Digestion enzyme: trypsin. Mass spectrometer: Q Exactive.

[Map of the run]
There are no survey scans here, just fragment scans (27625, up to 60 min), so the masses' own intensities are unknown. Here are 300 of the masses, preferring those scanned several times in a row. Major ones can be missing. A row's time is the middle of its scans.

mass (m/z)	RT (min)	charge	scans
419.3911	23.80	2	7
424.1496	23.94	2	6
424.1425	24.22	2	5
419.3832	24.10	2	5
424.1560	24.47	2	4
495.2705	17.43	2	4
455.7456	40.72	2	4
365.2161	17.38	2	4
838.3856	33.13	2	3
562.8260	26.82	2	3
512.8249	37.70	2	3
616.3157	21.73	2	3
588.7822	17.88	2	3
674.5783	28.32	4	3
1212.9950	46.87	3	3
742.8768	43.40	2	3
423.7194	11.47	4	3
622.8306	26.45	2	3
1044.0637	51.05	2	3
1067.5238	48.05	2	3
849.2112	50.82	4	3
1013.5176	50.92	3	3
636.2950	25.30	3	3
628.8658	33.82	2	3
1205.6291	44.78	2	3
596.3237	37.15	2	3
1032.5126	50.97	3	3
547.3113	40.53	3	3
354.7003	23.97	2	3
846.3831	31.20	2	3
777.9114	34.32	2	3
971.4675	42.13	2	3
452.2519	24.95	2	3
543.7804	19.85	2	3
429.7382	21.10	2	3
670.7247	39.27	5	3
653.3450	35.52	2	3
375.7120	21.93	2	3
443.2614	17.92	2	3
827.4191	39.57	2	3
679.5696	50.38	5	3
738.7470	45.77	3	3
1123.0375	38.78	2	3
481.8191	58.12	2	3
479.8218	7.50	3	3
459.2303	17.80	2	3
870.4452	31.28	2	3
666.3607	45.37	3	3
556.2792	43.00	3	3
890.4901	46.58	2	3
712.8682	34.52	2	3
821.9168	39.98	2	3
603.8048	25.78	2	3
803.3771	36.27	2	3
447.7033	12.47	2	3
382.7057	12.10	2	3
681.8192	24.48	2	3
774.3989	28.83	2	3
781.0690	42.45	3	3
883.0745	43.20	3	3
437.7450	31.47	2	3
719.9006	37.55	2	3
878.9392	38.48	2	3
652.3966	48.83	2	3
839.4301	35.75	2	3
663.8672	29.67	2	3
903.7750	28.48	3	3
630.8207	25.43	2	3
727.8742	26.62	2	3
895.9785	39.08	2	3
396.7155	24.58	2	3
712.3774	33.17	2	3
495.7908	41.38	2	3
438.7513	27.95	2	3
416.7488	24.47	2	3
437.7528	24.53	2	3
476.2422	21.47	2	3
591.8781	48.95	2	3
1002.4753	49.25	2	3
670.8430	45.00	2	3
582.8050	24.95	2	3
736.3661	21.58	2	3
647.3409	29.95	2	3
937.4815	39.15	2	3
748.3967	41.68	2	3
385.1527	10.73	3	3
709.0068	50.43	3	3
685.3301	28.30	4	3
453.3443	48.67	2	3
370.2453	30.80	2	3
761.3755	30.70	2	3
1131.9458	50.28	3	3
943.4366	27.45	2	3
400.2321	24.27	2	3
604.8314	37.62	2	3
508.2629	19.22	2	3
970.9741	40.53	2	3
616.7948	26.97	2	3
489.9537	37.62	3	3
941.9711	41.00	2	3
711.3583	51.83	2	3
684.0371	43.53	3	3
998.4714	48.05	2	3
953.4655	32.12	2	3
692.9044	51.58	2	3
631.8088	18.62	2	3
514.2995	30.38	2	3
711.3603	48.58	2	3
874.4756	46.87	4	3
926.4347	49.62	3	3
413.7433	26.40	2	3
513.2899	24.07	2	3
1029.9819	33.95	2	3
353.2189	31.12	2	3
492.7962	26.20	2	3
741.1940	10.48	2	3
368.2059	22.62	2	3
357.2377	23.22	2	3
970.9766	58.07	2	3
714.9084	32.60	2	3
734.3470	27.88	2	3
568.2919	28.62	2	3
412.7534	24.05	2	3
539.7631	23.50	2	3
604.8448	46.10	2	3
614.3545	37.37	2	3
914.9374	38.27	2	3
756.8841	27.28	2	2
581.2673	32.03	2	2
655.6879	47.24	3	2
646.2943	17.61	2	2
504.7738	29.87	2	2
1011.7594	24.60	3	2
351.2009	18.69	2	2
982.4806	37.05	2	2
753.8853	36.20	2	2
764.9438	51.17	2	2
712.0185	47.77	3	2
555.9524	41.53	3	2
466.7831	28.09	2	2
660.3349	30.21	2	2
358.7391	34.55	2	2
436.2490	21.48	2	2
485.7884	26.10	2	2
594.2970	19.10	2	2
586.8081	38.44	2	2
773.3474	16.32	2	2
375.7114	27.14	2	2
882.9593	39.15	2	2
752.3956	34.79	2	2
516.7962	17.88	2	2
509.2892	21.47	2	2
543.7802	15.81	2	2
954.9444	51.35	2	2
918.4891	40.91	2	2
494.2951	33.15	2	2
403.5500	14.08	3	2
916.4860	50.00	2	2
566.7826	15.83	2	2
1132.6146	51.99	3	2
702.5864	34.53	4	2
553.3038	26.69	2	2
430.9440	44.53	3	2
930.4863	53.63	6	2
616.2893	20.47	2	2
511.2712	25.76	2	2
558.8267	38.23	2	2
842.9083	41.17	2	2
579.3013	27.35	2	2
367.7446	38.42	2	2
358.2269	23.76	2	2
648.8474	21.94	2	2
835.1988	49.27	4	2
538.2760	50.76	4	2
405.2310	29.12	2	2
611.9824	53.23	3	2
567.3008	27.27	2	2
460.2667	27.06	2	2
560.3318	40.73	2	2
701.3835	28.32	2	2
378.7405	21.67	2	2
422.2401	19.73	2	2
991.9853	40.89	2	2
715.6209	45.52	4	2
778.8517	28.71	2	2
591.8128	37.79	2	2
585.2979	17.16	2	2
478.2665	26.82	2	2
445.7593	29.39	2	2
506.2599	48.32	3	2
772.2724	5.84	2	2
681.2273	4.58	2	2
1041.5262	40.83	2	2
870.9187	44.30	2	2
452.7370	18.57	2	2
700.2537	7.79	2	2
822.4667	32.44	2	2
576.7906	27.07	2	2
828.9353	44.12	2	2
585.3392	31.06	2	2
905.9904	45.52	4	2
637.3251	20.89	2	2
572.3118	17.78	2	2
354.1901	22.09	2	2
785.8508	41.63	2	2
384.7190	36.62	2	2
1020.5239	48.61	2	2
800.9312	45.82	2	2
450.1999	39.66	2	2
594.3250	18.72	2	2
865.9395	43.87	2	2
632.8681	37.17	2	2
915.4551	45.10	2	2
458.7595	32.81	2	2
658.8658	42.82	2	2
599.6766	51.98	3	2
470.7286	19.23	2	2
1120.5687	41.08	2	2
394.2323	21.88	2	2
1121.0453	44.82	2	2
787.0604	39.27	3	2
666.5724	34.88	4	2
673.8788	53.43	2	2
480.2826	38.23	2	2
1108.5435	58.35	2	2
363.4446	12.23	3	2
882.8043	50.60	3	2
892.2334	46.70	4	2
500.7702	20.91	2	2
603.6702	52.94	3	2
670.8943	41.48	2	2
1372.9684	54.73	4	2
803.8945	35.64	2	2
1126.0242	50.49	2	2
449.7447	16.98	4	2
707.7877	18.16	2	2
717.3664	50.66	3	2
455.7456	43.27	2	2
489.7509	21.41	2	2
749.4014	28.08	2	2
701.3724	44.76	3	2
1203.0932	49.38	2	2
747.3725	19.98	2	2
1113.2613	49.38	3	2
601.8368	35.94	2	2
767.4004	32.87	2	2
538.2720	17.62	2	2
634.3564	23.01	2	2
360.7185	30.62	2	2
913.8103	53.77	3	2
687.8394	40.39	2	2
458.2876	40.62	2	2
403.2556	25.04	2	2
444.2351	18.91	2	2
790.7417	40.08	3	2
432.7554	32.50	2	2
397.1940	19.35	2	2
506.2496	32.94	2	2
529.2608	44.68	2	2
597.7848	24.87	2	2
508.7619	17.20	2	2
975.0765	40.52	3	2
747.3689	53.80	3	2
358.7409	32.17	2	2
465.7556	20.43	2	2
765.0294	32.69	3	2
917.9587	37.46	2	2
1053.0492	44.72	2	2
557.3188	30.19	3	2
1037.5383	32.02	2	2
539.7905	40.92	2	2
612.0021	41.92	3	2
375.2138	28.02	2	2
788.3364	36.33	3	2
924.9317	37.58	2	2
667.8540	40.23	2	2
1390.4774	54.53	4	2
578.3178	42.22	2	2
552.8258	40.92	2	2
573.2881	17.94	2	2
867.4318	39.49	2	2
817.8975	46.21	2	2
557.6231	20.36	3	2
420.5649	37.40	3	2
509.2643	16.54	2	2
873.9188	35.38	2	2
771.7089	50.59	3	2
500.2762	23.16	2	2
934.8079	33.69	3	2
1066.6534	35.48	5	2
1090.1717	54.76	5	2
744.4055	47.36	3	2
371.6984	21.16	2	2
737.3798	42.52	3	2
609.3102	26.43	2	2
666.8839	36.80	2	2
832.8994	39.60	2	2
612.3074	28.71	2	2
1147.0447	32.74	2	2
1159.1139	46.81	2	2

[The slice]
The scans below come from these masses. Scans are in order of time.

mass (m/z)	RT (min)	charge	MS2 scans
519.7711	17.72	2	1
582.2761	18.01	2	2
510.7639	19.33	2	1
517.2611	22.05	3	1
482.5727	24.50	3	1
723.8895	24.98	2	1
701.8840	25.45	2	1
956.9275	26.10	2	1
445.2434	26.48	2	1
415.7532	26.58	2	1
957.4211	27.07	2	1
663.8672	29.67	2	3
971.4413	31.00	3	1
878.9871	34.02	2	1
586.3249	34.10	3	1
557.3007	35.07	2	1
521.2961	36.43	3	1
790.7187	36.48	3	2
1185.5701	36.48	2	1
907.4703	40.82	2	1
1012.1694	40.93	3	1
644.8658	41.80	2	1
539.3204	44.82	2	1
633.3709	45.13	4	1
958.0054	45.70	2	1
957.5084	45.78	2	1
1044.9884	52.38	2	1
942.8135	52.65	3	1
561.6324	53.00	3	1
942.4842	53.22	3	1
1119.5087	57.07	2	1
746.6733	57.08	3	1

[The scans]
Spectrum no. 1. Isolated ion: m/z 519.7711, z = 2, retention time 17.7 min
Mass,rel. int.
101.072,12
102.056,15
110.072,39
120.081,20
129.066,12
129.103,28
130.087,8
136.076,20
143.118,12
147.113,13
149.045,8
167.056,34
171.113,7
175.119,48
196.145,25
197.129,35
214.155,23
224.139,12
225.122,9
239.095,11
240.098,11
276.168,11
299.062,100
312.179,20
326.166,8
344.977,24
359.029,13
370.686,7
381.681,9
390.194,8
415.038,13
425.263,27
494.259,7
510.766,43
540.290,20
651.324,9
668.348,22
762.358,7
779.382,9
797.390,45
Peak assignments: y1 +R (175.12), y2 +H (312.18), y3 +L (425.26), y4 +D (540.29), y5 +Q (668.35), y6 +E (797.39), y5-NH3 (651.32), y5-NH3^2 (326.17), y6-H2O (779.38), y6-H2O^2 (390.19), b2-H2O (224.14), b2-NH3 (225.12), a1 (101.07), a2 (214.16), prec-H2O^2 (510.77), imm(E) (102.06), imm(H) (110.07)
Best match: QLEQDLHR
ID confidence: high

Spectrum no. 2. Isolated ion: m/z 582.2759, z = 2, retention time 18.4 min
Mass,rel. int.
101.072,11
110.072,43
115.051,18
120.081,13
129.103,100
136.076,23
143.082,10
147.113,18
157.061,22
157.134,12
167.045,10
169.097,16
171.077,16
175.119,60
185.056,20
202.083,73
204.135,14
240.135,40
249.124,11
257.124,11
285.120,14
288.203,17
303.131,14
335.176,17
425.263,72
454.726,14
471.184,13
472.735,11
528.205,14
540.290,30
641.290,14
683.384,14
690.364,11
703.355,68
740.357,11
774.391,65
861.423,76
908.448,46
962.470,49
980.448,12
Peak assignments: y1 +R (175.12), y2 +L (288.20), y3 +H (425.26), y4 +D (540.29), y5 +Y (703.36), y6 +A (774.39), y7 +S (861.42), y8 +T (962.47), b2 +SN (202.08), b3 +T (303.13), y8-H2O^2 (472.74), b2-NH3 (185.06), b3-H2O (285.12), imm(H) (110.07), imm(Y) (136.08)
Best match: SNTSAYDHLR
ID confidence: high

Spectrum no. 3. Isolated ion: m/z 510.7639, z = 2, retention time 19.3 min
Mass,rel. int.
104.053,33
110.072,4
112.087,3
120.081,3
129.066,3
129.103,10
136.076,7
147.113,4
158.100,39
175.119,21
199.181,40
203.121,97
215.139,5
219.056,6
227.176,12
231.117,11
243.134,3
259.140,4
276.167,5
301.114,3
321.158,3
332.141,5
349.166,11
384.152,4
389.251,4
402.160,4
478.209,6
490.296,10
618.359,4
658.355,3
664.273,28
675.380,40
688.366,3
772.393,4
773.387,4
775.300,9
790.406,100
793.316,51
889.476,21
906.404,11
Peak assignments: y1 +R (175.12), y2 +T (276.17), y3 +I (389.25), y4 +T (490.30), y5 +Q (618.36), y6 +G (675.38), y7 +D (790.41), y8 +V (889.48), b2 +MV (231.12), y2-NH3 (259.14), y6-NH3 (658.36), y7-H2O (772.39), y7-NH3 (773.39), a2 (203.12), int. TI (215.14), int. DGQ (301.11), int. DGQT (402.16), imm(M) (104.05), imm(R-NH3) (112.09)
Best match: MVDGQTITR
ID confidence: high

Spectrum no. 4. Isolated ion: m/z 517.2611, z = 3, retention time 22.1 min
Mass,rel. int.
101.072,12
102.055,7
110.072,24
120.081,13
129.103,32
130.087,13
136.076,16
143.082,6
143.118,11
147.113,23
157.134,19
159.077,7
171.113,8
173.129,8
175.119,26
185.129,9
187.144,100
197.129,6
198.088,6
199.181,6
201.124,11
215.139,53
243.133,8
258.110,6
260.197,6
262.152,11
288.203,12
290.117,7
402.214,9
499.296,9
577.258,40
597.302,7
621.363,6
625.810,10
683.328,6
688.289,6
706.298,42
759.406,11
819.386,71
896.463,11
Peak assignments: y1 +R (175.12), y2 +L (288.20), y6 (759.41), y7 +H (896.46), y10^2 +PAE (597.30), y11^2 +G (625.81), y12^2 +D (683.33), b2 +LA (185.13), y4-NH3 (499.30), a2 (157.13), imm(E) (102.06), imm(H) (110.07)
Best match: LADGPAEHENVELR
ID confidence: high

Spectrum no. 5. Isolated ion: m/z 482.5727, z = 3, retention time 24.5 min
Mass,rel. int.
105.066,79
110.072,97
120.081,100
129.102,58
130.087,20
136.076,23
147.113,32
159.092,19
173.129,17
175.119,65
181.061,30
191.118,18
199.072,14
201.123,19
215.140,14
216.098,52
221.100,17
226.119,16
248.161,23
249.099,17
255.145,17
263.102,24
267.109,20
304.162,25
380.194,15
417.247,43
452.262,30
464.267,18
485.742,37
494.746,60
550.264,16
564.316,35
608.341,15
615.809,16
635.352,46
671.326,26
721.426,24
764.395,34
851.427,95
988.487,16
Peak assignments: y1 +R (175.12), y2 +E (304.16), y3 +I (417.25), y4 +F (564.32), y5 +A (635.35), y6 +E (764.40), y7 +S (851.43), y8 +H (988.49), y8^2 (494.75), y10^2 +LE (615.81), b2 +SQ (216.10), y8-H2O^2 (485.74), y9-H2O^2 (550.26), y11-NH3^2 (671.33), b2-NH3 (199.07), int. EH-H2O (249.10), int. EH (267.11), int. LEH (380.19), imm(H) (110.07), imm(F) (120.08)
Best match: SQLEHSEAFIER
ID confidence: high

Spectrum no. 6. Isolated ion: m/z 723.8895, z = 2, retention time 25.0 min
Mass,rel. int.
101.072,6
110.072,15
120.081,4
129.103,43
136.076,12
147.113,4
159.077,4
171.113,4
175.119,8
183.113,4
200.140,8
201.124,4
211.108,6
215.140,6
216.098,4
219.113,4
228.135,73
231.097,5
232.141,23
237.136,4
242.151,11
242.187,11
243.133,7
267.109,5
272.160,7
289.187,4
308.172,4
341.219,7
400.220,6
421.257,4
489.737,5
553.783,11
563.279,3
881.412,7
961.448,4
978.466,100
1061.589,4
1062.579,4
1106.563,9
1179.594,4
Peak assignments: y1 +R (175.12), y2 +G (232.14), y8 (881.41), y9 +P (978.47), y9^2 (489.74), y10 +K (1106.56), y10^2 (553.78), b2 +LN (228.14), b3 +I (341.22), y9-NH3 (961.45), b2-NH3 (211.11), a2 (200.14), int. IK (242.19), imm(Q) (101.07), imm(F) (120.08)
Best match: LNIKPGQTTFDGR
ID confidence: high

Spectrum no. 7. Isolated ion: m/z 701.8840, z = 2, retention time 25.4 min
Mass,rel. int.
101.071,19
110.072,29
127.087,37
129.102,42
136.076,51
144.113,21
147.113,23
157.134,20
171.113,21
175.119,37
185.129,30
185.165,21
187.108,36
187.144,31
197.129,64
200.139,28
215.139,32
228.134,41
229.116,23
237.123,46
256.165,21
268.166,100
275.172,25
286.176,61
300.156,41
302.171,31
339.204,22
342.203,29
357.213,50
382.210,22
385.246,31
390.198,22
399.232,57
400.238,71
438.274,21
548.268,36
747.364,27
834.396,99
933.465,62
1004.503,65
Peak assignments: y1 +K (147.11), y3 +AG (275.17), y4 +D (390.20), y6 +SA (548.27), y8 +AQ (747.36), y9 +S (834.40), y10 +V (933.47), y11 +A (1004.50), b2 +IT (215.14), b3 +A (286.18), y1-H2O (129.10), y2-NH3 (187.11), b2-H2O (197.13), b3-H2O (268.17), a2 (187.14), int. AL-CO (157.13), int. AV (171.11), int. AL (185.13), int. ALA (256.17), int. TALA (357.21), imm(Q) (101.07)
Best match: ITALAVSAQSADAGK
ID confidence: high

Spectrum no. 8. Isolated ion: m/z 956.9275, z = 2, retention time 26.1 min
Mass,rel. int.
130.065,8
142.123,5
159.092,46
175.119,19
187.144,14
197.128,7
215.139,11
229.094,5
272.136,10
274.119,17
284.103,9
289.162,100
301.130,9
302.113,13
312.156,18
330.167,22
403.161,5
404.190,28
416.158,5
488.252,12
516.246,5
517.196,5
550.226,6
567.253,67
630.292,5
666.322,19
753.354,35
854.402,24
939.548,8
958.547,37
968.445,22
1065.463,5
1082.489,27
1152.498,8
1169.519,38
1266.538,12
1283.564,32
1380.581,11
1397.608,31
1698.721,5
Peak assignments: y1 +R (175.12), y2 +N (289.16), y3 +D (404.19), y4 +Y (567.25), y5 +V (666.32), y6 +S (753.35), y7 +T (854.40), y8 +N (968.45), y9 +N (1082.49), y10 +S (1169.52), y11 +N (1283.56), y12 +N (1397.61), y14 +DW (1698.72), b2 +IT (215.14), b3 +D (330.17), b4 +W (516.25), b5 +N (630.29), y2-NH3 (272.14), y4-NH3 (550.23), y9-NH3 (1065.46), y10-NH3 (1152.50), y11-NH3 (1266.54), y12-NH3 (1380.58), b2-H2O (197.13), b3-H2O (312.16), a2 (187.14), a4 (488.25), int. NN (229.09), int. DW-CO (274.12), int. WN (301.13), int. DW (302.11), int. TDW (403.16), int. DWN (416.16), imm(W) (159.09)
Best match: ITDWNNSNNTSVYDNR
ID confidence: high

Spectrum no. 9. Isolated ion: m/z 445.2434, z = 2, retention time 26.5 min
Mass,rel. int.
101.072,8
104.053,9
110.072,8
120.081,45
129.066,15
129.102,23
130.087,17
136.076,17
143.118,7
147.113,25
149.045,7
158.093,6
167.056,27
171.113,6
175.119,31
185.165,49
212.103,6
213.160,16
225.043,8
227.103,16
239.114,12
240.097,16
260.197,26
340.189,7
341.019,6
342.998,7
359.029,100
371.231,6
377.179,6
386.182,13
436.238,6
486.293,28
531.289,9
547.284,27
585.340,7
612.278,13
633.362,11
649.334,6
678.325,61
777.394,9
Peak assignments: y1 +K (147.11), y2 +L (260.20), y4 +PE (486.29), y5 +F (633.36), y1-H2O (129.10), y1-NH3 (130.09), y3-H2O (371.23), b2-H2O (239.11), b2-NH3 (240.10), b3-H2O (386.18), b5-H2O (612.28), a1 (101.07), prec-H2O^2 (436.24), int. PEL (340.19), imm(F) (120.08)
Best match: QQFPELK
ID confidence: high

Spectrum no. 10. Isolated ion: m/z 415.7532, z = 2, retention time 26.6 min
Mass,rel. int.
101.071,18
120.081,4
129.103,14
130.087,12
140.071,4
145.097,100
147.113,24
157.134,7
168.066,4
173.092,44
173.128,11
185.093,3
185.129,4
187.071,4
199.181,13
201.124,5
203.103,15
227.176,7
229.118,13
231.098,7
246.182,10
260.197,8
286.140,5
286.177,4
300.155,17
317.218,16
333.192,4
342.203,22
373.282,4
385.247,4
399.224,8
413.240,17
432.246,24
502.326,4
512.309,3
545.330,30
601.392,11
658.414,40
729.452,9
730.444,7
Peak assignments: y1 +K (147.11), y2 +V (246.18), y3 +A (317.22), y4 +D (432.25), y5 +L (545.33), y6 +L (658.41), y7 +A (729.45), b2 +TA (173.09), b3 +L (286.18), y1-H2O (129.10), y1-NH3 (130.09), a2 (145.10), int. AL-CO (157.13), int. AL (185.13), int. DA (187.07), int. LL-CO (199.18), int. LD-CO (201.12), int. LL (227.18), int. LD (229.12), int. DAV (286.14), int. LDA (300.16), int. LLD (342.20), int. LDAV (399.22), int. ALLD (413.24)
Best match: TALLDAVK
ID confidence: low
Next best: TALIDAVK, low

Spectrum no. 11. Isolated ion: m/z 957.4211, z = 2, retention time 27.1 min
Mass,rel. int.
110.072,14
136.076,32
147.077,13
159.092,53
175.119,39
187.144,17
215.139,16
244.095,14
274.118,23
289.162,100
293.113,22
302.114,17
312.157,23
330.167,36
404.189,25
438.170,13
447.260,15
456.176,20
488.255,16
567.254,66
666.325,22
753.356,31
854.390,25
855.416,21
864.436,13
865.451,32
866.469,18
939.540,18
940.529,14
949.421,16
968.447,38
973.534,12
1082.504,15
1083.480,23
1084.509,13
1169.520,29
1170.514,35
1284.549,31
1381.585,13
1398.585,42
Relative to scan 8, the neutral mass is about 0.99 Da heavier. The peaks in common include scan 8's b3, y1, y2, y3, y4, y5, y6 and y8. Shifted by that mass: that scan's y9 to 1083.48, y10 to 1170.51, y11 to 1284.55, y12 to 1398.59.
Peak assignments: y1 +R (175.12), y2 +N (289.16), y3 +D (404.19), y4 +Y (567.25), y5 +V (666.33), y6 +S (753.36), y8 +NT (968.45), y9 +N(deam) (1083.48), y10 +S (1170.51), y11 +N (1284.55), y12 +N (1398.59), b2 +IT (215.14), b3 +D (330.17), b3-H2O (312.16), a2 (187.14), int. DW-CO (274.12), int. DW (302.11), imm(Y) (136.08), imm(W) (159.09)
Best match: ITDWNNSN(deam)NTSVYDNR
ID confidence: medium
Next best: ITDWNN(deam)SNNTSVYDNR, very low

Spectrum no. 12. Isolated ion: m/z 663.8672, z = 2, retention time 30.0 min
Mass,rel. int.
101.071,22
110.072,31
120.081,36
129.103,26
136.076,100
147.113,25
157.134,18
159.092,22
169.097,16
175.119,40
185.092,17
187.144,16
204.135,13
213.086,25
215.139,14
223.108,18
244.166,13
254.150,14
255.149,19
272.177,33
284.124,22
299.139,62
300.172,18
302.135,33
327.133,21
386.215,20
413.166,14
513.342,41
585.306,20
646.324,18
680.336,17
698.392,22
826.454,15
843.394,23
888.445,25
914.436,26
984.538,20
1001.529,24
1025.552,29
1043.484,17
Peak assignments: y1 +R (175.12), y3 +PN (386.22), y5 +AQ (585.31), y6 +I (698.39), y7 +Q (826.45), y9 +AQ (1025.55), b2 +WL (300.17), a2 (272.18), imm(Q) (101.07), imm(W) (159.09)
Best match: WLAQQIAQPNR selected as M+2
ID confidence: fairly high
Next best: ITQGDDLAPGVLK, very low

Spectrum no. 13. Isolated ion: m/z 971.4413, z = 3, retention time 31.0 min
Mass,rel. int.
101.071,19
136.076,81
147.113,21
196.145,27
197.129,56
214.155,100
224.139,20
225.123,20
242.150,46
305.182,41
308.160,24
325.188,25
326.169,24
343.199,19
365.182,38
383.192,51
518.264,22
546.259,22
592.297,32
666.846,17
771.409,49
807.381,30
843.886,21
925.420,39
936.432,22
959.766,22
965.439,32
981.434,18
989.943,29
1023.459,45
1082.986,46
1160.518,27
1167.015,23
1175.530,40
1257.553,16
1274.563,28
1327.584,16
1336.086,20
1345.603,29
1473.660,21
Peak assignments: y1 +K (147.11), y3 +GT (305.18), y6 +GTE (592.30), y8 +SQ (807.38), y9 +E (936.43), y10 +S (1023.46), y11 +H (1160.52), y12 +N (1274.56), y13 +A (1345.60), y14 +Q (1473.66), y16^2 +NV (843.89), y17^2 +Y (925.42), y18^2 +E (989.94), y19^2 +W (1082.99), y21^2 +GQ (1175.53), y24^2 +TGY (1336.09), b2 +QL (242.15), b3 +T (343.20), y13-H2O (1327.58), y18-NH3^2 (981.43), y21-NH3^2 (1167.02), b2-H2O (224.14), b2-NH3 (225.12), b3-H2O (325.19), b3-NH3 (326.17), b4-NH3 (383.19), b5-NH3 (546.26), a1 (101.07), a2 (214.16), prec-H2O^3 (965.44), imm(Y) (136.08)
Best match: QLTGYGQWEYNVQANHSESQGTEGTK
ID confidence: high

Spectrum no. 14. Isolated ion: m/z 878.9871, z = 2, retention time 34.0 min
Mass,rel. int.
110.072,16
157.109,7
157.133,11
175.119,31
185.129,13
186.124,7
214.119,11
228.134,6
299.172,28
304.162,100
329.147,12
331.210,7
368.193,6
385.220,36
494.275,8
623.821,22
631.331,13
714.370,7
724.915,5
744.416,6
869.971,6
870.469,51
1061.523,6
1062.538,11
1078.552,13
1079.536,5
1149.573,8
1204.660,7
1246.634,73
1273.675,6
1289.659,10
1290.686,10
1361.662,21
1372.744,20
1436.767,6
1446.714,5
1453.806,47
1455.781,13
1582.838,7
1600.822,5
Peak assignments: y1 +R (175.12), y2 +E (304.16), y9 (1061.52), y11 +VI (1273.68), y12 +V (1372.74), b3 +RID (385.22), b13 (1453.81), b14 +E (1582.84), y1-H2O (157.11), b3-NH3 (368.19), b13-NH3 (1436.77), prec-H2O^2 (869.97), prec-NH3^2 (870.47), int. IN (228.13)
Best match: RIDVVINQVTISDER
ID confidence: low
Next best: RIDVVINQVTLSDER, low
Likely interfering peptide: ALNVDPAGNYIHYGVR/2 at m/z 879.95, with b2 (185.13), b3 (299.17), y3 (331.21), y4 (494.28), y5 (631.33), y6 (744.42), y10 (1149.57), y11 (1246.63), y12 (1361.66)

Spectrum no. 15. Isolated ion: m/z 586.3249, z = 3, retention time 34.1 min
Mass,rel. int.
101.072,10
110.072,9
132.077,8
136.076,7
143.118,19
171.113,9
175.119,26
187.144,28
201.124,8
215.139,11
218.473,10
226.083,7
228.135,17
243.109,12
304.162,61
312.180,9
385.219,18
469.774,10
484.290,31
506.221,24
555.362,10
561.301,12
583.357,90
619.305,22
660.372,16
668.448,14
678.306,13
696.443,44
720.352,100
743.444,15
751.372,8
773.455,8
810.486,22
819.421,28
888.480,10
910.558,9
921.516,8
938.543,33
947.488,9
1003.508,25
Peak assignments: y1 +R (175.12), y2 +E (304.16), y4 +SD (506.22), y5 +I (619.31), y6 +T (720.35), y7 +V (819.42), y8 +Q (947.49), b3 +RID (385.22), b4 +V (484.29), b5 +V (583.36), b6 +I (696.44), b7 +N (810.49), b8 +Q (938.54), b8^2 (469.77), b8-NH3 (921.52), a5 (555.36), a6 (668.45), int. TI-CO (187.14), int. VT (201.12), int. TI (215.14), int. IN (228.14), int. NQ (243.11), imm(Q) (101.07)
Best match: RIDVVINQVTISDER
ID confidence: low
Next best: RIDVVINQVTLSDER, low
Likely interfering peptide: AVDDLVESVAR/2 at m/z 587.31, with b2 (171.11), y5 (561.30), y6 (660.37), y7 (773.46), y8 (888.48), y9 (1003.51)

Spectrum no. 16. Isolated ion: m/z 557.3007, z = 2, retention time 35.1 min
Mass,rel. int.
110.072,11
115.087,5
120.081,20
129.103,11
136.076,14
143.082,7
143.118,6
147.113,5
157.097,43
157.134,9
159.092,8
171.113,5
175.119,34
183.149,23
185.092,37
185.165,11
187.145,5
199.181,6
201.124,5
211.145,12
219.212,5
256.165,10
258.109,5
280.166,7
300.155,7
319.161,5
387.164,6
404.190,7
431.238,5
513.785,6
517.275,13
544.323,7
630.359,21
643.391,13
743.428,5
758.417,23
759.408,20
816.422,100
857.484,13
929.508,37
Peak assignments: y1 +R (175.12), y3 +ND (404.19), y4 +I (517.28), y5 +L (630.36), y6 +E (759.41), y7 +G (816.42), y8 +I (929.51), y9^2 +P (513.79), b2 +SP (185.09), y3-NH3 (387.16), b3-H2O (280.17), a2 (157.10), int. IG-CO (143.12), int. IG (171.11), int. PI-CO (183.15), int. PI (211.15), int. IGE (300.16)
Best match: SPIGELINDR
ID confidence: high
Likely interfering peptide: AALVDVLQQR/2 at m/z 556.83, with b2 (143.08), b3 (256.17), y3 (431.24), y4 (544.32), y5 (643.39), y6 (758.42), y7 (857.48)

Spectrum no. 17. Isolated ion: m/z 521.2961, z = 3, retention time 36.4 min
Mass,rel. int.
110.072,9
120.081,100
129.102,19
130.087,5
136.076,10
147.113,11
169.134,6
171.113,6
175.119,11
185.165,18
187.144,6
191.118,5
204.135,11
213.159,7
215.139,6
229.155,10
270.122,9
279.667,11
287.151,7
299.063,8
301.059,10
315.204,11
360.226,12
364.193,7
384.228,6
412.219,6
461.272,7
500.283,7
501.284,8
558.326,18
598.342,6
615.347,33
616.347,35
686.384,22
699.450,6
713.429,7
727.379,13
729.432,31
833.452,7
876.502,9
Peak assignments: y1 +K (147.11), y2 +G (204.14), y4 +GV (360.23), y5 +T (461.27), y6 +P (558.33), y6^2 (279.67), y7 +G (615.35), y8 +A (686.38), y9 +F (833.45), b6 (616.35), b7 +L (729.43), b8 +F (876.50), y1-H2O (129.10), y1-NH3 (130.09), b6-H2O (598.34), int. PTGVG (412.22), imm(F) (120.08)
Best match: KPVGSFLFAGPTGVGK
ID confidence: high

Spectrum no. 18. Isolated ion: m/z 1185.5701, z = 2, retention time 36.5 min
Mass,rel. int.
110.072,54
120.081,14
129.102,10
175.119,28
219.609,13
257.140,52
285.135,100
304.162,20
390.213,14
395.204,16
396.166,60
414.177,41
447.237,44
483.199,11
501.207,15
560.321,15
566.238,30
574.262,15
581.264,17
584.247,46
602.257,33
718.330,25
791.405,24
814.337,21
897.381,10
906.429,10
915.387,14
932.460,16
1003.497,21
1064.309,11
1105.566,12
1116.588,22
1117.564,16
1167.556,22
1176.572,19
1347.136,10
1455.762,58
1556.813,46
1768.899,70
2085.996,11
Peak assignments: y1 +R (175.12), y3 +GY (395.20), y5 +GE (581.26), y6 +H (718.33), y8 +TI (932.46), y9 +A (1003.50), y10 +I (1116.59), y13 +PEI (1455.76), y14 +T (1556.81), y16 +PD (1768.90), y19 +EST (2086.00), b2 +HF (285.14), b3 +E (414.18), b4 +S (501.21), b5 +T (602.26), b7 +PD (814.34), b8 +T (915.39), b3-H2O (396.17), b4-H2O (483.20), b5-H2O (584.25), b8-H2O (897.38), a2 (257.14), a5 (574.26), prec-H2O^2 (1176.57), imm(H) (110.07), imm(F) (120.08)
Best match: HFESTPDTPEIIATIHGEGYR
ID confidence: high

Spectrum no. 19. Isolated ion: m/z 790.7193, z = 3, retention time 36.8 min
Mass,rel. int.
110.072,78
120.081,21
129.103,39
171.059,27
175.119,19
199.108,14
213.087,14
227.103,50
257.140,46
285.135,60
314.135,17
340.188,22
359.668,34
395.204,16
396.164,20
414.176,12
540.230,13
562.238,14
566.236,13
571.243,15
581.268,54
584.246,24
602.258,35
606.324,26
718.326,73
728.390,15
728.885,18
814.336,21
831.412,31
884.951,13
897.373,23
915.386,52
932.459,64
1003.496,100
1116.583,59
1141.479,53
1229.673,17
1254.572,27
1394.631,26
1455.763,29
Same neutral mass as scan 18, at another charge and at about the same time. Recurring here: that scan's y1, y3, y5, y6, y8, y9, y10 and y13.
Peak assignments: y1 +R (175.12), y3 +GY (395.20), y5 +GE (581.27), y6 +H (718.33), y6^2 (359.67), y7 +I (831.41), y8 +T (932.46), y9 +A (1003.50), y10 +I (1116.58), y11 +I (1229.67), y13 +PE (1455.76), y13^2 (728.39), y16^2 +PDT (884.95), b2 +HF (285.14), b3 +E (414.18), b5 +ST (602.26), b7 +PD (814.34), b8 +T (915.39), b10 +PE (1141.48), b10^2 (571.24), b11 +I (1254.57), b3-H2O (396.16), b5-H2O (584.25), b8-H2O (897.37), b10-H2O^2 (562.24), a2 (257.14), int. TP (199.11), int. PD (213.09), int. PE (227.10), int. TPD (314.14), int. PEI (340.19), int. PDTPE (540.23), imm(H) (110.07), imm(F) (120.08), y13^2+i (728.89)
Best match: HFESTPDTPEIIATIHGEGYR
ID confidence: high

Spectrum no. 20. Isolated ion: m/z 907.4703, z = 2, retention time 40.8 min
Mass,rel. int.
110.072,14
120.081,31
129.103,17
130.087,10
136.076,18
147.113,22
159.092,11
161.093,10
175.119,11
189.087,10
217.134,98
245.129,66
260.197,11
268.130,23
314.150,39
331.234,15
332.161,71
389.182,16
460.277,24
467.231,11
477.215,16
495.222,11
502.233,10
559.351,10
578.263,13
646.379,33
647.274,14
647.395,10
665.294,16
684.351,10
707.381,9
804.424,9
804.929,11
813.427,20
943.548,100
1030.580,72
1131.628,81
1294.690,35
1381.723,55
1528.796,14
Peak assignments: y1 +K (147.11), y2 +L (260.20), y3 +A (331.23), y4 +E (460.28), y5 +V (559.35), y6 +S (646.38), y9 +PTV (943.55), y10 +S (1030.58), y11 +T (1131.63), y12 +Y (1294.69), y13 +S (1381.72), y14 +F (1528.80), y15^2 +P (813.43), b2 +TS (189.09), y1-H2O (129.10), y1-NH3 (130.09), y15-H2O^2 (804.42), b3-H2O (268.13), b5-H2O (502.23), b6-H2O (665.29), a2 (161.09), int. PF-CO (217.13), int. PF (245.13), int. SPF-H2O (314.15), int. SPF (332.16), int. PFSY (495.22), imm(F) (120.08), imm(Y) (136.08), y15-H2O^2+i (804.93)
Best match: TSPFSYTSPTVSVEALK
ID confidence: high

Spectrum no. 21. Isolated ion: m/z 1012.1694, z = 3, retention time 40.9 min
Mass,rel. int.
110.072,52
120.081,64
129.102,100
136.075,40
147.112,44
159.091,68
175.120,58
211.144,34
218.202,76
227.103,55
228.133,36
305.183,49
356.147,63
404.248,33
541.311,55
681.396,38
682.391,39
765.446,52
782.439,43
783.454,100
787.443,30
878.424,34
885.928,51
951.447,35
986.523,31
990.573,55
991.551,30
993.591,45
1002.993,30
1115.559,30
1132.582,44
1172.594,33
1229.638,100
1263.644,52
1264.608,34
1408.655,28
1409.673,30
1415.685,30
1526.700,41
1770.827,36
Peak assignments: y1 +K (147.11), y3 +SA (305.18), y4 +V (404.25), y5 +H (541.31), y7 +FV (787.44), y9 +AQ (986.52), y11 +GE (1172.59), y12 +G (1229.64), y13 +W (1415.69), y16 +PEE (1770.83), y16^2 (885.93), y17^2 +M (951.45), b10 (1132.58), b11 +M (1263.64), b25^2 (1408.66), y1-H2O (129.10), b2-NH3 (211.14), b10-NH3 (1115.56), int. PE (227.10), imm(H) (110.07), imm(F) (120.08), imm(Y) (136.08), imm(W) (159.09)
Best match: VKQELSQYGVMPEEWGGEAQFVHVSAK selected as M+1
ID confidence: fairly high

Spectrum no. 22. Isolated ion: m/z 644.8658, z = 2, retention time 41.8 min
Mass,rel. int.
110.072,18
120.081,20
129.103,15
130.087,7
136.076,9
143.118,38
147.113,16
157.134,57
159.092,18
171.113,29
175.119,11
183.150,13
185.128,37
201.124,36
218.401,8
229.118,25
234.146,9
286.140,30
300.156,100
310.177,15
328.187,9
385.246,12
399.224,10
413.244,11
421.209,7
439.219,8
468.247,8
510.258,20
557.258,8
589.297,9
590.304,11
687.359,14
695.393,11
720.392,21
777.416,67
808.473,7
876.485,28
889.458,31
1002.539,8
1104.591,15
Peak assignments: nothing assigned
Best match: unidentified

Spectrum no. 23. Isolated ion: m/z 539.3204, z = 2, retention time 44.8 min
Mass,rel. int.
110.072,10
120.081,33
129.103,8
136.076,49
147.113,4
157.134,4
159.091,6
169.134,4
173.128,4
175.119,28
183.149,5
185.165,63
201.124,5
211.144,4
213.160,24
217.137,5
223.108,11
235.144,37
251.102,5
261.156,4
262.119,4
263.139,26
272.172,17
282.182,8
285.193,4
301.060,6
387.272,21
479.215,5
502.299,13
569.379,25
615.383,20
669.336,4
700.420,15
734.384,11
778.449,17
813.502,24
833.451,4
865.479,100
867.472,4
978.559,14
Peak assignments: y1 +R (175.12), y3 +VL (387.27), y4 +D (502.30), y5 +L (615.38), y6 +Y (778.45), y7 +S (865.48), y8 +L (978.56), b2 +VL (213.16), b3-H2O (282.18), a2 (185.17), int. LS-CO (173.13), int. LS (201.12), int. SY-CO (223.11), int. SY (251.10), int. SYLD (479.22), imm(Y) (136.08)
Best match: VLSYLDVLR
ID confidence: high

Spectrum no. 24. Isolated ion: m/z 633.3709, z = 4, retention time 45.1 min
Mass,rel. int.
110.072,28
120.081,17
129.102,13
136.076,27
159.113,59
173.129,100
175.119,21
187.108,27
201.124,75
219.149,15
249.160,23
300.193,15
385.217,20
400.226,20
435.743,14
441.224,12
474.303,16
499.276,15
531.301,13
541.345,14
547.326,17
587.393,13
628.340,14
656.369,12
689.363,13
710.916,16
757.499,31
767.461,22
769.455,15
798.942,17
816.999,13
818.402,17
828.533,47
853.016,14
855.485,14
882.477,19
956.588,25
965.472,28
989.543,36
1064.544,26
Peak assignments: y1 +R (175.12), y4 +SLV (474.30), y5 +L (587.39), y7 +GL (757.50), y8 +A (828.53), y9 +Q (956.59), y10^2 +H (547.33), y13^2 +LVD (710.92), y14^2 +L (767.46), y15^2 +V (817.00), b3 +RLD (385.22), b5 +KD (628.34), b9^2 (499.28), b8-NH3^2 (441.22), imm(H) (110.07)
Best match: RLDKDQAAVLLVDHQAGLLSLVR
ID confidence: high
Likely interfering peptide: TVVFELEWNK/2 at m/z 632.83, with b2 (201.12), b3 (300.19), y5 (689.36), y6 (818.40), y7 (965.47), y8 (1064.54)

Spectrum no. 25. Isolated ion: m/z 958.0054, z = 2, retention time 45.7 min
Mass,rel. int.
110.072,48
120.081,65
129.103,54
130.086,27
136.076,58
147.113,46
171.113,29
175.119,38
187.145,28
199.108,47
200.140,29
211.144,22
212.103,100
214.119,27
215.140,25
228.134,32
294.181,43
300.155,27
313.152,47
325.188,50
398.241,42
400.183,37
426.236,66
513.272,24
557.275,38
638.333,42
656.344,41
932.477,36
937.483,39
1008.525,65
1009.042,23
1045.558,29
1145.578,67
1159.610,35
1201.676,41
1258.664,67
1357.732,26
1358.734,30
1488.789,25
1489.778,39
Peak assignments: y1 +K (147.11), y2 +F (294.18), y5 +C(pam)GL (638.33), y8 +GLE (937.48), y9 +A (1008.53), y10 +H (1145.58), y11 +I (1258.66), y12 +V (1357.73), b2 +TP (199.11), b3 +N (313.15), b4 +I (426.24), b5 +M (557.28), b6 +V (656.34), y1-H2O (129.10), y1-NH3 (130.09), a2 (171.11), a4 (398.24), int. NI-CO (200.14), int. PN (212.10), int. NI (228.13), int. GLE (300.16), int. PNI (325.19), imm(H) (110.07), imm(F) (120.08), y12+i (1358.73)
Best match: TPNIMVIHAGLEC(pam)GLFK selected as M+1
ID confidence: high

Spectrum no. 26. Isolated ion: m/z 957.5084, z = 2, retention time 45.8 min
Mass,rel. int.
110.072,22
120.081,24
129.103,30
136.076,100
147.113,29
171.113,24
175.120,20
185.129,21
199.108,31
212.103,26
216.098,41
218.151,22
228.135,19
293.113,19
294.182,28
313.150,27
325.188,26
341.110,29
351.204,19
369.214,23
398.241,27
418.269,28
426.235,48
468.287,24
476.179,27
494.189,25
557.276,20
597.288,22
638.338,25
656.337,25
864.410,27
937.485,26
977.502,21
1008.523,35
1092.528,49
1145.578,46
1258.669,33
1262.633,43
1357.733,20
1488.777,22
Peak assignments: y1 +K (147.11), y2 +F (294.18), y5 +C(pam)GL (638.34), y8 +GLE (937.49), y9 +A (1008.52), y10 +H (1145.58), y11 +I (1258.67), y12 +V (1357.73), y13 +M (1488.78), b2 +TP (199.11), b3 +N (313.15), b4 +I (426.24), b5 +M (557.28), b6 +V (656.34), y1-H2O (129.10), a2 (171.11), a4 (398.24), int. PN (212.10), int. NI (228.14), int. PNI (325.19), imm(H) (110.07), imm(F) (120.08)
Best match: TPNIMVIHAGLEC(pam)GLFK
ID confidence: high

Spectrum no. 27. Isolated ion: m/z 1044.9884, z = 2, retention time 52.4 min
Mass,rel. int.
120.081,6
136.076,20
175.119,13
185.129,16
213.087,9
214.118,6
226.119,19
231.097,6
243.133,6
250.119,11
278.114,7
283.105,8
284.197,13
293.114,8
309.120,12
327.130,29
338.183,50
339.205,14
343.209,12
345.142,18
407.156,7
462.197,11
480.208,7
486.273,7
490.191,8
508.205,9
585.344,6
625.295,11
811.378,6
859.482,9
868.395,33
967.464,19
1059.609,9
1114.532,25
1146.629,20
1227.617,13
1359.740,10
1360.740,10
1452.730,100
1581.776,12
Peak assignments: y1 +R (175.12), y2 +Y (338.18), y5 +ATD (625.30), y6 +W (811.38), y7 +G (868.40), y8 +V (967.46), y9 +F (1114.53), y10 +L (1227.62), y12 +PQ (1452.73), y13 +E (1581.78), b2 +ET (231.10), b3 +N (345.14), b4 +Y (508.21), b2-H2O (213.09), b3-H2O (327.13), b4-H2O (490.19), a4 (480.21), int. PQ (226.12), int. NY-CO (250.12), int. NY (278.11), int. YE (293.11), int. PQL (339.21), int. NYE (407.16), int. PQLF (486.27), int. PQLFV (585.34), imm(F) (120.08), imm(Y) (136.08)
Best match: ETNYEPQLFVGWATDYR
ID confidence: high

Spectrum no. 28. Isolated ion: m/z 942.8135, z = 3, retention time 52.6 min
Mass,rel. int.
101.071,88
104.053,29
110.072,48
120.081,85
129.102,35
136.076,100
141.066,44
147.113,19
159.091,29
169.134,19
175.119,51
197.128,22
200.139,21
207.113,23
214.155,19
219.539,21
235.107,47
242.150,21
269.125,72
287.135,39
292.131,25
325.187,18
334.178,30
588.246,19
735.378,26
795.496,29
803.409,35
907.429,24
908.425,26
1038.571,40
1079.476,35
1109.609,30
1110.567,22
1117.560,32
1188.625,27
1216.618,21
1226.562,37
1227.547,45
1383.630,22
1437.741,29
Peak assignments: y1 +R (175.12), y10 (1038.57), y11 +A (1109.61), y14 +AEQ (1437.74), y23^2 (1188.63), b3 +GTQ (287.14), b2-H2O (141.07), b3-H2O (269.13), int. PV-CO (169.13), int. PV (197.13), int. QY (292.13), int. PVQ (325.19), imm(Q) (101.07), imm(H) (110.07), imm(F) (120.08), imm(Y) (136.08)
Best match: GTQYPDPVQAAFIAEQAGADGITVHLR selected as M+1
ID confidence: fairly high

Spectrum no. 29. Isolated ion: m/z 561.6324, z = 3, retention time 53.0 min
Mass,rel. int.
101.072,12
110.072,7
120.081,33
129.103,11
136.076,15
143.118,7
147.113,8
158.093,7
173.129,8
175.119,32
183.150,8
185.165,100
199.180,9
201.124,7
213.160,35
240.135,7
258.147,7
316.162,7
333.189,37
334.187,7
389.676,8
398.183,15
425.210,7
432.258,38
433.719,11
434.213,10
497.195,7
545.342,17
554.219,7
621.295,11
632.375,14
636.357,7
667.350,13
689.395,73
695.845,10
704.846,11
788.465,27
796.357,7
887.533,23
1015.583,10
Peak assignments: nothing assigned
Best match: no peptide assigned

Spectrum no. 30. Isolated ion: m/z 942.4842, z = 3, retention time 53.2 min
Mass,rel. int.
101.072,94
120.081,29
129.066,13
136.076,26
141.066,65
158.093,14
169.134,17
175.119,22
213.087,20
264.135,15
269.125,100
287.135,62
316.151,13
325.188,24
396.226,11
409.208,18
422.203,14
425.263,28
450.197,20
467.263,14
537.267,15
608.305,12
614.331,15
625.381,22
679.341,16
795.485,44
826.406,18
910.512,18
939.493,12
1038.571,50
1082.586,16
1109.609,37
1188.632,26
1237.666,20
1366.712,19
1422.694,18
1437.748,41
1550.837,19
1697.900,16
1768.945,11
Peak assignments: y1 +R (175.12), y3 +HL (425.26), y5 +TV (625.38), y7 +GI (795.49), y8 +D (910.51), y10 +GA (1038.57), y11 +A (1109.61), y12 +Q (1237.67), y13 +E (1366.71), y14 +A (1437.75), y15 +I (1550.84), y16 +F (1697.90), y17 +A (1768.95), y21^2 (1082.59), y23^2 +PD (1188.63), b3 +GTQ (287.14), b4 +Y (450.20), y1-NH3 (158.09), b2-H2O (141.07), b3-H2O (269.13), a4 (422.20), int. AG (129.07), int. PD (213.09), int. PVQ (325.19), int. PVQA (396.23), int. PDPV (409.21), int. PVQAA (467.26), int. PDPVQ (537.27), int. PDPVQA (608.31), int. PVQAAF (614.33), imm(Q) (101.07), imm(F) (120.08), imm(Y) (136.08)
Best match: GTQYPDPVQAAFIAEQAGADGITVHLR
ID confidence: high

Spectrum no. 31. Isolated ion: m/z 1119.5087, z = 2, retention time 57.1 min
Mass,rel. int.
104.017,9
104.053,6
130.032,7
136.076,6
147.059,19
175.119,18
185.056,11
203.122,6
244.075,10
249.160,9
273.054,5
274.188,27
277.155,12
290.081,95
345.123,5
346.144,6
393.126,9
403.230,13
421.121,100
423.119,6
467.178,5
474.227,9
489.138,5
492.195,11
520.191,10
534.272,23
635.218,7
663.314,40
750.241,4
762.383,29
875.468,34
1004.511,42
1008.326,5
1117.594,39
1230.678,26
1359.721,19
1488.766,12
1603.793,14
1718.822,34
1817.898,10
Peak assignments: y1 +R (175.12), y2 +V (274.19), y3 +E (403.23), y4 +M (534.27), y5 +E (663.31), y6 +V (762.38), y7 +L (875.47), y8 +E (1004.51), y9 +L (1117.59), y10 +L (1230.68), y11 +E (1359.72), y12 +E (1488.77), y13 +D (1603.79), y14 +D (1718.82), y15 +V (1817.90), b2 +C(pam)D (290.08), b3 +M (421.12), b4 +V (520.19), b5 +D (635.22), b6 +D (750.24), b8 +EE (1008.33), a1 (147.06), a3 (393.13), a4 (492.20), int. DMV (346.14), imm(M) (104.05)
Best match: C(pam)DMVDDEELLELVEMEVR
ID confidence: high

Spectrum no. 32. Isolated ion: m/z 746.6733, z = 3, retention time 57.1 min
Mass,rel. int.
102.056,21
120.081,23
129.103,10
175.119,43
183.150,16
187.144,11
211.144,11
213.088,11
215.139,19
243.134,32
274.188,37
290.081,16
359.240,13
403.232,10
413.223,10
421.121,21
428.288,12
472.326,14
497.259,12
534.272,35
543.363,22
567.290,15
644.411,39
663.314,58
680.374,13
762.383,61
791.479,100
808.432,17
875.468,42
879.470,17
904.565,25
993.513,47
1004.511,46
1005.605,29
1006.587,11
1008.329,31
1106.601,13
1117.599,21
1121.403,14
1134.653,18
The same neutral mass as scan 31, in a different charge state and at about the same time. Shared peaks include scan 31's y2, y3, y4, y5, y6, y7, y8 and y9.
Peak assignments: y1 +R (175.12), y2 +V (274.19), y3 +E (403.23), y4 +M (534.27), y5 +E (663.31), y6 +V (762.38), y7 +L (875.47), y8 +E (1004.51), y9 +L (1117.60), b2 +C(pam)D (290.08), b3 +M (421.12), b8 (1008.33), int. EL-CO (215.14), int. EL (243.13), imm(E) (102.06)
Best match: C(pam)DMVDDEELLELVEMEVR
ID confidence: high

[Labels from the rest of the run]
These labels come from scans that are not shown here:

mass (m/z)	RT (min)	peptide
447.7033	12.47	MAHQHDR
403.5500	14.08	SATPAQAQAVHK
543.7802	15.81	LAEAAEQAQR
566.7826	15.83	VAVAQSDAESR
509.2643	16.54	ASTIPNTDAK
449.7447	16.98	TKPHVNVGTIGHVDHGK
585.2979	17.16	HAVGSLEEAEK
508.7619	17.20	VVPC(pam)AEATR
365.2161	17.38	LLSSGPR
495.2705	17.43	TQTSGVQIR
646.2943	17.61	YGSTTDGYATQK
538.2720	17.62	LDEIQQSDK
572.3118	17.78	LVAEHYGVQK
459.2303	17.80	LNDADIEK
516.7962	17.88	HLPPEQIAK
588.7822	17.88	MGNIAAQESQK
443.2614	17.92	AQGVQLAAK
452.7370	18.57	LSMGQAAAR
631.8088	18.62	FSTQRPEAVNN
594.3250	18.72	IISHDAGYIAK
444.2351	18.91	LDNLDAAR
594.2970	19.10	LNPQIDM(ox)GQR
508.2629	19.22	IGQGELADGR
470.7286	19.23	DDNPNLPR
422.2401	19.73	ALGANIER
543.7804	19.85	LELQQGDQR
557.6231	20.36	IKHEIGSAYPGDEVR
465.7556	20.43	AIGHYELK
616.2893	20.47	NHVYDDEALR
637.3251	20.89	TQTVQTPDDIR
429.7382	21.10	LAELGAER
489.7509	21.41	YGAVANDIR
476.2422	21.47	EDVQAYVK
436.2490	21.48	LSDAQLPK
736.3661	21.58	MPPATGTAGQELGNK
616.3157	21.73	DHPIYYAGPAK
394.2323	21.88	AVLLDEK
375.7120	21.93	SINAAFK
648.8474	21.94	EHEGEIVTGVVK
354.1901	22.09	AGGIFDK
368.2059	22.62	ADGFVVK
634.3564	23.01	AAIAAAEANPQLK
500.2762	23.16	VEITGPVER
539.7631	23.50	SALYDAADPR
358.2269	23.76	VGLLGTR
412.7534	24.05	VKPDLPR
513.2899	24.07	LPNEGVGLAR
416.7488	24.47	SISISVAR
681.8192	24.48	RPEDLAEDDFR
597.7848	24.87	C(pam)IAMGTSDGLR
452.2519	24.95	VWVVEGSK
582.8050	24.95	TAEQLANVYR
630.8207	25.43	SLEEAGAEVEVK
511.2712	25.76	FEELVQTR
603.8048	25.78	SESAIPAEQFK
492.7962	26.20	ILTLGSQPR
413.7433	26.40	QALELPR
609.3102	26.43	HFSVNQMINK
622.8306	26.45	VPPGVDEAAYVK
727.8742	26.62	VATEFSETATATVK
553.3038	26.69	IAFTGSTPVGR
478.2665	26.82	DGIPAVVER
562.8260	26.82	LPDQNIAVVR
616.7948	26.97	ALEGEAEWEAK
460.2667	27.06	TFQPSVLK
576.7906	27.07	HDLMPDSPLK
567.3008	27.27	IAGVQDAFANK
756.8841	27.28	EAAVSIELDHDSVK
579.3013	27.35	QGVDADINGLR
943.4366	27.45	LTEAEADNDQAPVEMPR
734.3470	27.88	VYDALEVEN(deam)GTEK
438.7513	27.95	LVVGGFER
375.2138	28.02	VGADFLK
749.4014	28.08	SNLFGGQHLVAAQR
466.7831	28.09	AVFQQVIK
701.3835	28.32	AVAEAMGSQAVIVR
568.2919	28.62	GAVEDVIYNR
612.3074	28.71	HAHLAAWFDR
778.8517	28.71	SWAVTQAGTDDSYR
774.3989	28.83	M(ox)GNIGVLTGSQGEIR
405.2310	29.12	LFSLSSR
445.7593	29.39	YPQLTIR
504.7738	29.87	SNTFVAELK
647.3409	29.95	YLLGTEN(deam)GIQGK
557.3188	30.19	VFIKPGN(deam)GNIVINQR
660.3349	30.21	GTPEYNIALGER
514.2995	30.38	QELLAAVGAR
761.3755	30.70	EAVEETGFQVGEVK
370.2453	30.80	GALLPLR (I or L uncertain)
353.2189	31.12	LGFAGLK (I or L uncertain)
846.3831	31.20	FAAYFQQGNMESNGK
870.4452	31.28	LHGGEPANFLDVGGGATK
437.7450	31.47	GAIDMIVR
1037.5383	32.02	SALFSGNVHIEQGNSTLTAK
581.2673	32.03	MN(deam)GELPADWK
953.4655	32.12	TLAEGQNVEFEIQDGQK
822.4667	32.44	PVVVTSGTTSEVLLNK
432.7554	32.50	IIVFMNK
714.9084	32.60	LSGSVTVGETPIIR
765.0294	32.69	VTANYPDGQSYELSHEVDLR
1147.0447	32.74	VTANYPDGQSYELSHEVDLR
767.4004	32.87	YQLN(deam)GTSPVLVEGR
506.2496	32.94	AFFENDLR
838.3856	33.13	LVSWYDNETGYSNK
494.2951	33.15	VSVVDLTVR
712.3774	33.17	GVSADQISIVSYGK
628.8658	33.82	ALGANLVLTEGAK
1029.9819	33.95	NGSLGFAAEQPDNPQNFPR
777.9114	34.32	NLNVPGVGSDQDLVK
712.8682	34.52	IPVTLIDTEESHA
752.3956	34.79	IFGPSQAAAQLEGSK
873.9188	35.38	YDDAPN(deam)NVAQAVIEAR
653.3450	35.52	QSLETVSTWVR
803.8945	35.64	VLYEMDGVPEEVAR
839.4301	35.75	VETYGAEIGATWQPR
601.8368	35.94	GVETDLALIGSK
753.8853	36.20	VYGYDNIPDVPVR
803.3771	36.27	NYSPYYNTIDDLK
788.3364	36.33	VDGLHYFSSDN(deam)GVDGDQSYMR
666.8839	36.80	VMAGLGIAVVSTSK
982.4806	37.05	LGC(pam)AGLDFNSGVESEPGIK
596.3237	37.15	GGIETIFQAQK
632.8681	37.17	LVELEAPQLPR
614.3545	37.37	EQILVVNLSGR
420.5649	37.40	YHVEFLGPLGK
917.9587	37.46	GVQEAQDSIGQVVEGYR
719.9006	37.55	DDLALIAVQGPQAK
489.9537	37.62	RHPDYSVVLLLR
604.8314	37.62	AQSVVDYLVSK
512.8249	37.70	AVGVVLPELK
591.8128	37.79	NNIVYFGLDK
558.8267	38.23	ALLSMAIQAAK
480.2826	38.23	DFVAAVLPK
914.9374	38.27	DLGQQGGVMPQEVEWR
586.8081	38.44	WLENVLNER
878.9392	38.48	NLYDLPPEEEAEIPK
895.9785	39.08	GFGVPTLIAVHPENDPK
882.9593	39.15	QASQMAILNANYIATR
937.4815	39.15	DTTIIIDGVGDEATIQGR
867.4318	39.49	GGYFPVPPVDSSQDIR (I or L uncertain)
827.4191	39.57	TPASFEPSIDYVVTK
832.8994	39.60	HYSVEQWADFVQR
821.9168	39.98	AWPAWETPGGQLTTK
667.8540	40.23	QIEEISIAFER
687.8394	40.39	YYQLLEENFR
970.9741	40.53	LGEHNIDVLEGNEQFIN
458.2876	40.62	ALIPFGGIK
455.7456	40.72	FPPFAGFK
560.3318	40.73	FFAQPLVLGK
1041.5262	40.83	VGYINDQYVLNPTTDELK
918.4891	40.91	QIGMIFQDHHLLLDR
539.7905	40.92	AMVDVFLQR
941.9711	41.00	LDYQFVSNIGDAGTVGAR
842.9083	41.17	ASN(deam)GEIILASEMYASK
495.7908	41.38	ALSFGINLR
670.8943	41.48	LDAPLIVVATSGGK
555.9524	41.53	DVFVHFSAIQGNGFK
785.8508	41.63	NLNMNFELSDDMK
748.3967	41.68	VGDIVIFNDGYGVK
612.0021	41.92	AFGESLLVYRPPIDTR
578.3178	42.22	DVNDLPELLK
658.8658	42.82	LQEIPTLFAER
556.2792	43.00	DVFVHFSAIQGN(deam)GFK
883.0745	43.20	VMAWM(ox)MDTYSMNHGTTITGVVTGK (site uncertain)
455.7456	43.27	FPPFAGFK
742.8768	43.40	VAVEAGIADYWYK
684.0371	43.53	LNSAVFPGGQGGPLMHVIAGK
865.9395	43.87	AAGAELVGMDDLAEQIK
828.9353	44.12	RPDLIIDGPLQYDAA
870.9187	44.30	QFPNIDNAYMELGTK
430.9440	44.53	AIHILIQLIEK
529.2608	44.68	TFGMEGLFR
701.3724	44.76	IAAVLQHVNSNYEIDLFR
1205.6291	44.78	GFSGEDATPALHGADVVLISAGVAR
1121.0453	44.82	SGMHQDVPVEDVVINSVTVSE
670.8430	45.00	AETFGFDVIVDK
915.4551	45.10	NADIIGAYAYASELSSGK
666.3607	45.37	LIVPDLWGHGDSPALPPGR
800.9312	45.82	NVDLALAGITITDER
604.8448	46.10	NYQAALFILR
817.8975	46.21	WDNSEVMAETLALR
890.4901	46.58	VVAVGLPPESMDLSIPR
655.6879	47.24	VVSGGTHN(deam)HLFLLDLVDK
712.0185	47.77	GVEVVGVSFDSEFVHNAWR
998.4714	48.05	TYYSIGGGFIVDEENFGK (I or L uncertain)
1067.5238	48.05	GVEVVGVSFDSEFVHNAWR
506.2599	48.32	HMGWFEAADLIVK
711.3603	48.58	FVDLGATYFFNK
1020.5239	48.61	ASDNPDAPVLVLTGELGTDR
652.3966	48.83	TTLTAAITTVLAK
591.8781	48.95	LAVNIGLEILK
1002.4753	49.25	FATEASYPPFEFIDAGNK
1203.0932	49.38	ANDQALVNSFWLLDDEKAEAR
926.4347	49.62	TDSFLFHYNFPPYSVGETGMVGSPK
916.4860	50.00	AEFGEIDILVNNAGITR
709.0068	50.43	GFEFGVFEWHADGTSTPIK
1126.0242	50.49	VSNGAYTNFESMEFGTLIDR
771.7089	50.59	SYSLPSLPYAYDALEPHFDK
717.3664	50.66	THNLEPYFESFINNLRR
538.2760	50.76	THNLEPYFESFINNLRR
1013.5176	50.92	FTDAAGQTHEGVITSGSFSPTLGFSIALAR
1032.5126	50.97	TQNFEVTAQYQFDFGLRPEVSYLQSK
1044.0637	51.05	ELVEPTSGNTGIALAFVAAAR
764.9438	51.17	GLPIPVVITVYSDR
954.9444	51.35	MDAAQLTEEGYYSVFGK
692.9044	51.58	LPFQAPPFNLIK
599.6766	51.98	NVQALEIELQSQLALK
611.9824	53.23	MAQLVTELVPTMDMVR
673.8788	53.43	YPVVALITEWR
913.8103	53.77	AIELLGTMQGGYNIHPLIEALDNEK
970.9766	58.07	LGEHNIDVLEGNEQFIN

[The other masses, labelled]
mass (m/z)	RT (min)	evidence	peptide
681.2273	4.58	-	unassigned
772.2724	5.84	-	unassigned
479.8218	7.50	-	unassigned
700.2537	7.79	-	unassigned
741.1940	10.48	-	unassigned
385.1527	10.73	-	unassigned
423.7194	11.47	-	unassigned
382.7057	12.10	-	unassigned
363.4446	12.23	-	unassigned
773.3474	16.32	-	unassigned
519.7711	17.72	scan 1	QLEQDLHR
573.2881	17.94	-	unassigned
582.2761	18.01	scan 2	SNTSAYDHLR
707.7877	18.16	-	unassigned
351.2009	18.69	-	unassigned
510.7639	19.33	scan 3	MVDGQTITR
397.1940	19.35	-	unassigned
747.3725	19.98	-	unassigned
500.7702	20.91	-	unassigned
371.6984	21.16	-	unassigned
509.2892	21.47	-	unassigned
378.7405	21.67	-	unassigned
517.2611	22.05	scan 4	LADGPAEHENVELR
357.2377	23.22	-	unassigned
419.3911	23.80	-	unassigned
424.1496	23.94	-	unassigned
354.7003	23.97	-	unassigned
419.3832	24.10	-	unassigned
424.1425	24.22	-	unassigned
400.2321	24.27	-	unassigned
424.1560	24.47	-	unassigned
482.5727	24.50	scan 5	SQLEHSEAFIER
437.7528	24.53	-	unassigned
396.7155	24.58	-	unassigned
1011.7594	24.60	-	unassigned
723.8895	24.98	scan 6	LNIKPGQTTFDGR
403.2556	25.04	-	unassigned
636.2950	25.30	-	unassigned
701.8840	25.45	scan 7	ITALAVSAQSADAGK
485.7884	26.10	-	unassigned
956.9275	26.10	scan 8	ITDWNNSNNTSVYDNR
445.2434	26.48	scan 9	QQFPELK
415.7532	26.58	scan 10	TALLDAVK (I or L uncertain)
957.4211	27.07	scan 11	ITDWNNSN(deam)NTSVYDNR (site uncertain)
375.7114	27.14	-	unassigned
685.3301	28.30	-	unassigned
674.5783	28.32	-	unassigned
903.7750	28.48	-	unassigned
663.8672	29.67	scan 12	WLAQQIAQPNR selected as M+2
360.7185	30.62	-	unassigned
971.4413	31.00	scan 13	QLTGYGQWEYNVQANHSESQGTEGTK
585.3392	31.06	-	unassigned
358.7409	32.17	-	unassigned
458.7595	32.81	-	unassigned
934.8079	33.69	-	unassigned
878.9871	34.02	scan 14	RIDVVINQVTISDER (I or L uncertain)
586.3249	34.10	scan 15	RIDVVINQVTISDER (I or L uncertain)
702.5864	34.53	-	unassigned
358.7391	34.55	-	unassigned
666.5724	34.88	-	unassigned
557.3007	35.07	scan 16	SPIGELINDR
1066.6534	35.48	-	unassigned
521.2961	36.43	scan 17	KPVGSFLFAGPTGVGK
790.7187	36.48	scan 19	HFESTPDTPEIIATIHGEGYR
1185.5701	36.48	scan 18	HFESTPDTPEIIATIHGEGYR
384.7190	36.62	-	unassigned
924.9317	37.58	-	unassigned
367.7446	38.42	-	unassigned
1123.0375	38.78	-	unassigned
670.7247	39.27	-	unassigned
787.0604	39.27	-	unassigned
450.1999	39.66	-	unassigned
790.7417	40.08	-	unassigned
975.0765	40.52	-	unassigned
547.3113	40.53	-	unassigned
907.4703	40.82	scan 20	TSPFSYTSPTVSVEALK
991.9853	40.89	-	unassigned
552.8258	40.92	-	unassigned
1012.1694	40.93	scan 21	VKQELSQYGVMPEEWGGEAQFVHVSAK selected as M+1
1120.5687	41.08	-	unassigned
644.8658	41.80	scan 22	unassigned
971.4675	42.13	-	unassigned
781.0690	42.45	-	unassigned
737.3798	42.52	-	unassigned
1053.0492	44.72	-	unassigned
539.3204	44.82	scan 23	VLSYLDVLR
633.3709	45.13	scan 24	RLDKDQAAVLLVDHQAGLLSLVR
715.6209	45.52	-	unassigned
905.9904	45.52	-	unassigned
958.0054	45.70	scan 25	TPNIMVIHAGLEC(pam)GLFK selected as M+1
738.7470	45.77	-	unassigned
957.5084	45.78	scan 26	TPNIMVIHAGLEC(pam)GLFK
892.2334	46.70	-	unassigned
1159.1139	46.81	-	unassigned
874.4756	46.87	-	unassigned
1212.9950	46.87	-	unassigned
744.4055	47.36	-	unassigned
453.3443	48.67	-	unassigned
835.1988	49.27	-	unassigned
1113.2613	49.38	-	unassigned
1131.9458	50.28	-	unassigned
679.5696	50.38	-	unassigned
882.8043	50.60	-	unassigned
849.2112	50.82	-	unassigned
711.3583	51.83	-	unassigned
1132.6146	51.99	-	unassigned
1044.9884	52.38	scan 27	ETNYEPQLFVGWATDYR
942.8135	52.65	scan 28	GTQYPDPVQAAFIAEQAGADGITVHLR selected as M+1
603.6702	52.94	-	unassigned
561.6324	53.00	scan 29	unassigned
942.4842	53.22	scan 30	GTQYPDPVQAAFIAEQAGADGITVHLR
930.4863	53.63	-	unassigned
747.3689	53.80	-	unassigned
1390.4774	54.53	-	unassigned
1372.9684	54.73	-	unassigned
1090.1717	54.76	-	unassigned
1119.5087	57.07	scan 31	C(pam)DMVDDEELLELVEMEVR
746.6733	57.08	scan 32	C(pam)DMVDDEELLELVEMEVR
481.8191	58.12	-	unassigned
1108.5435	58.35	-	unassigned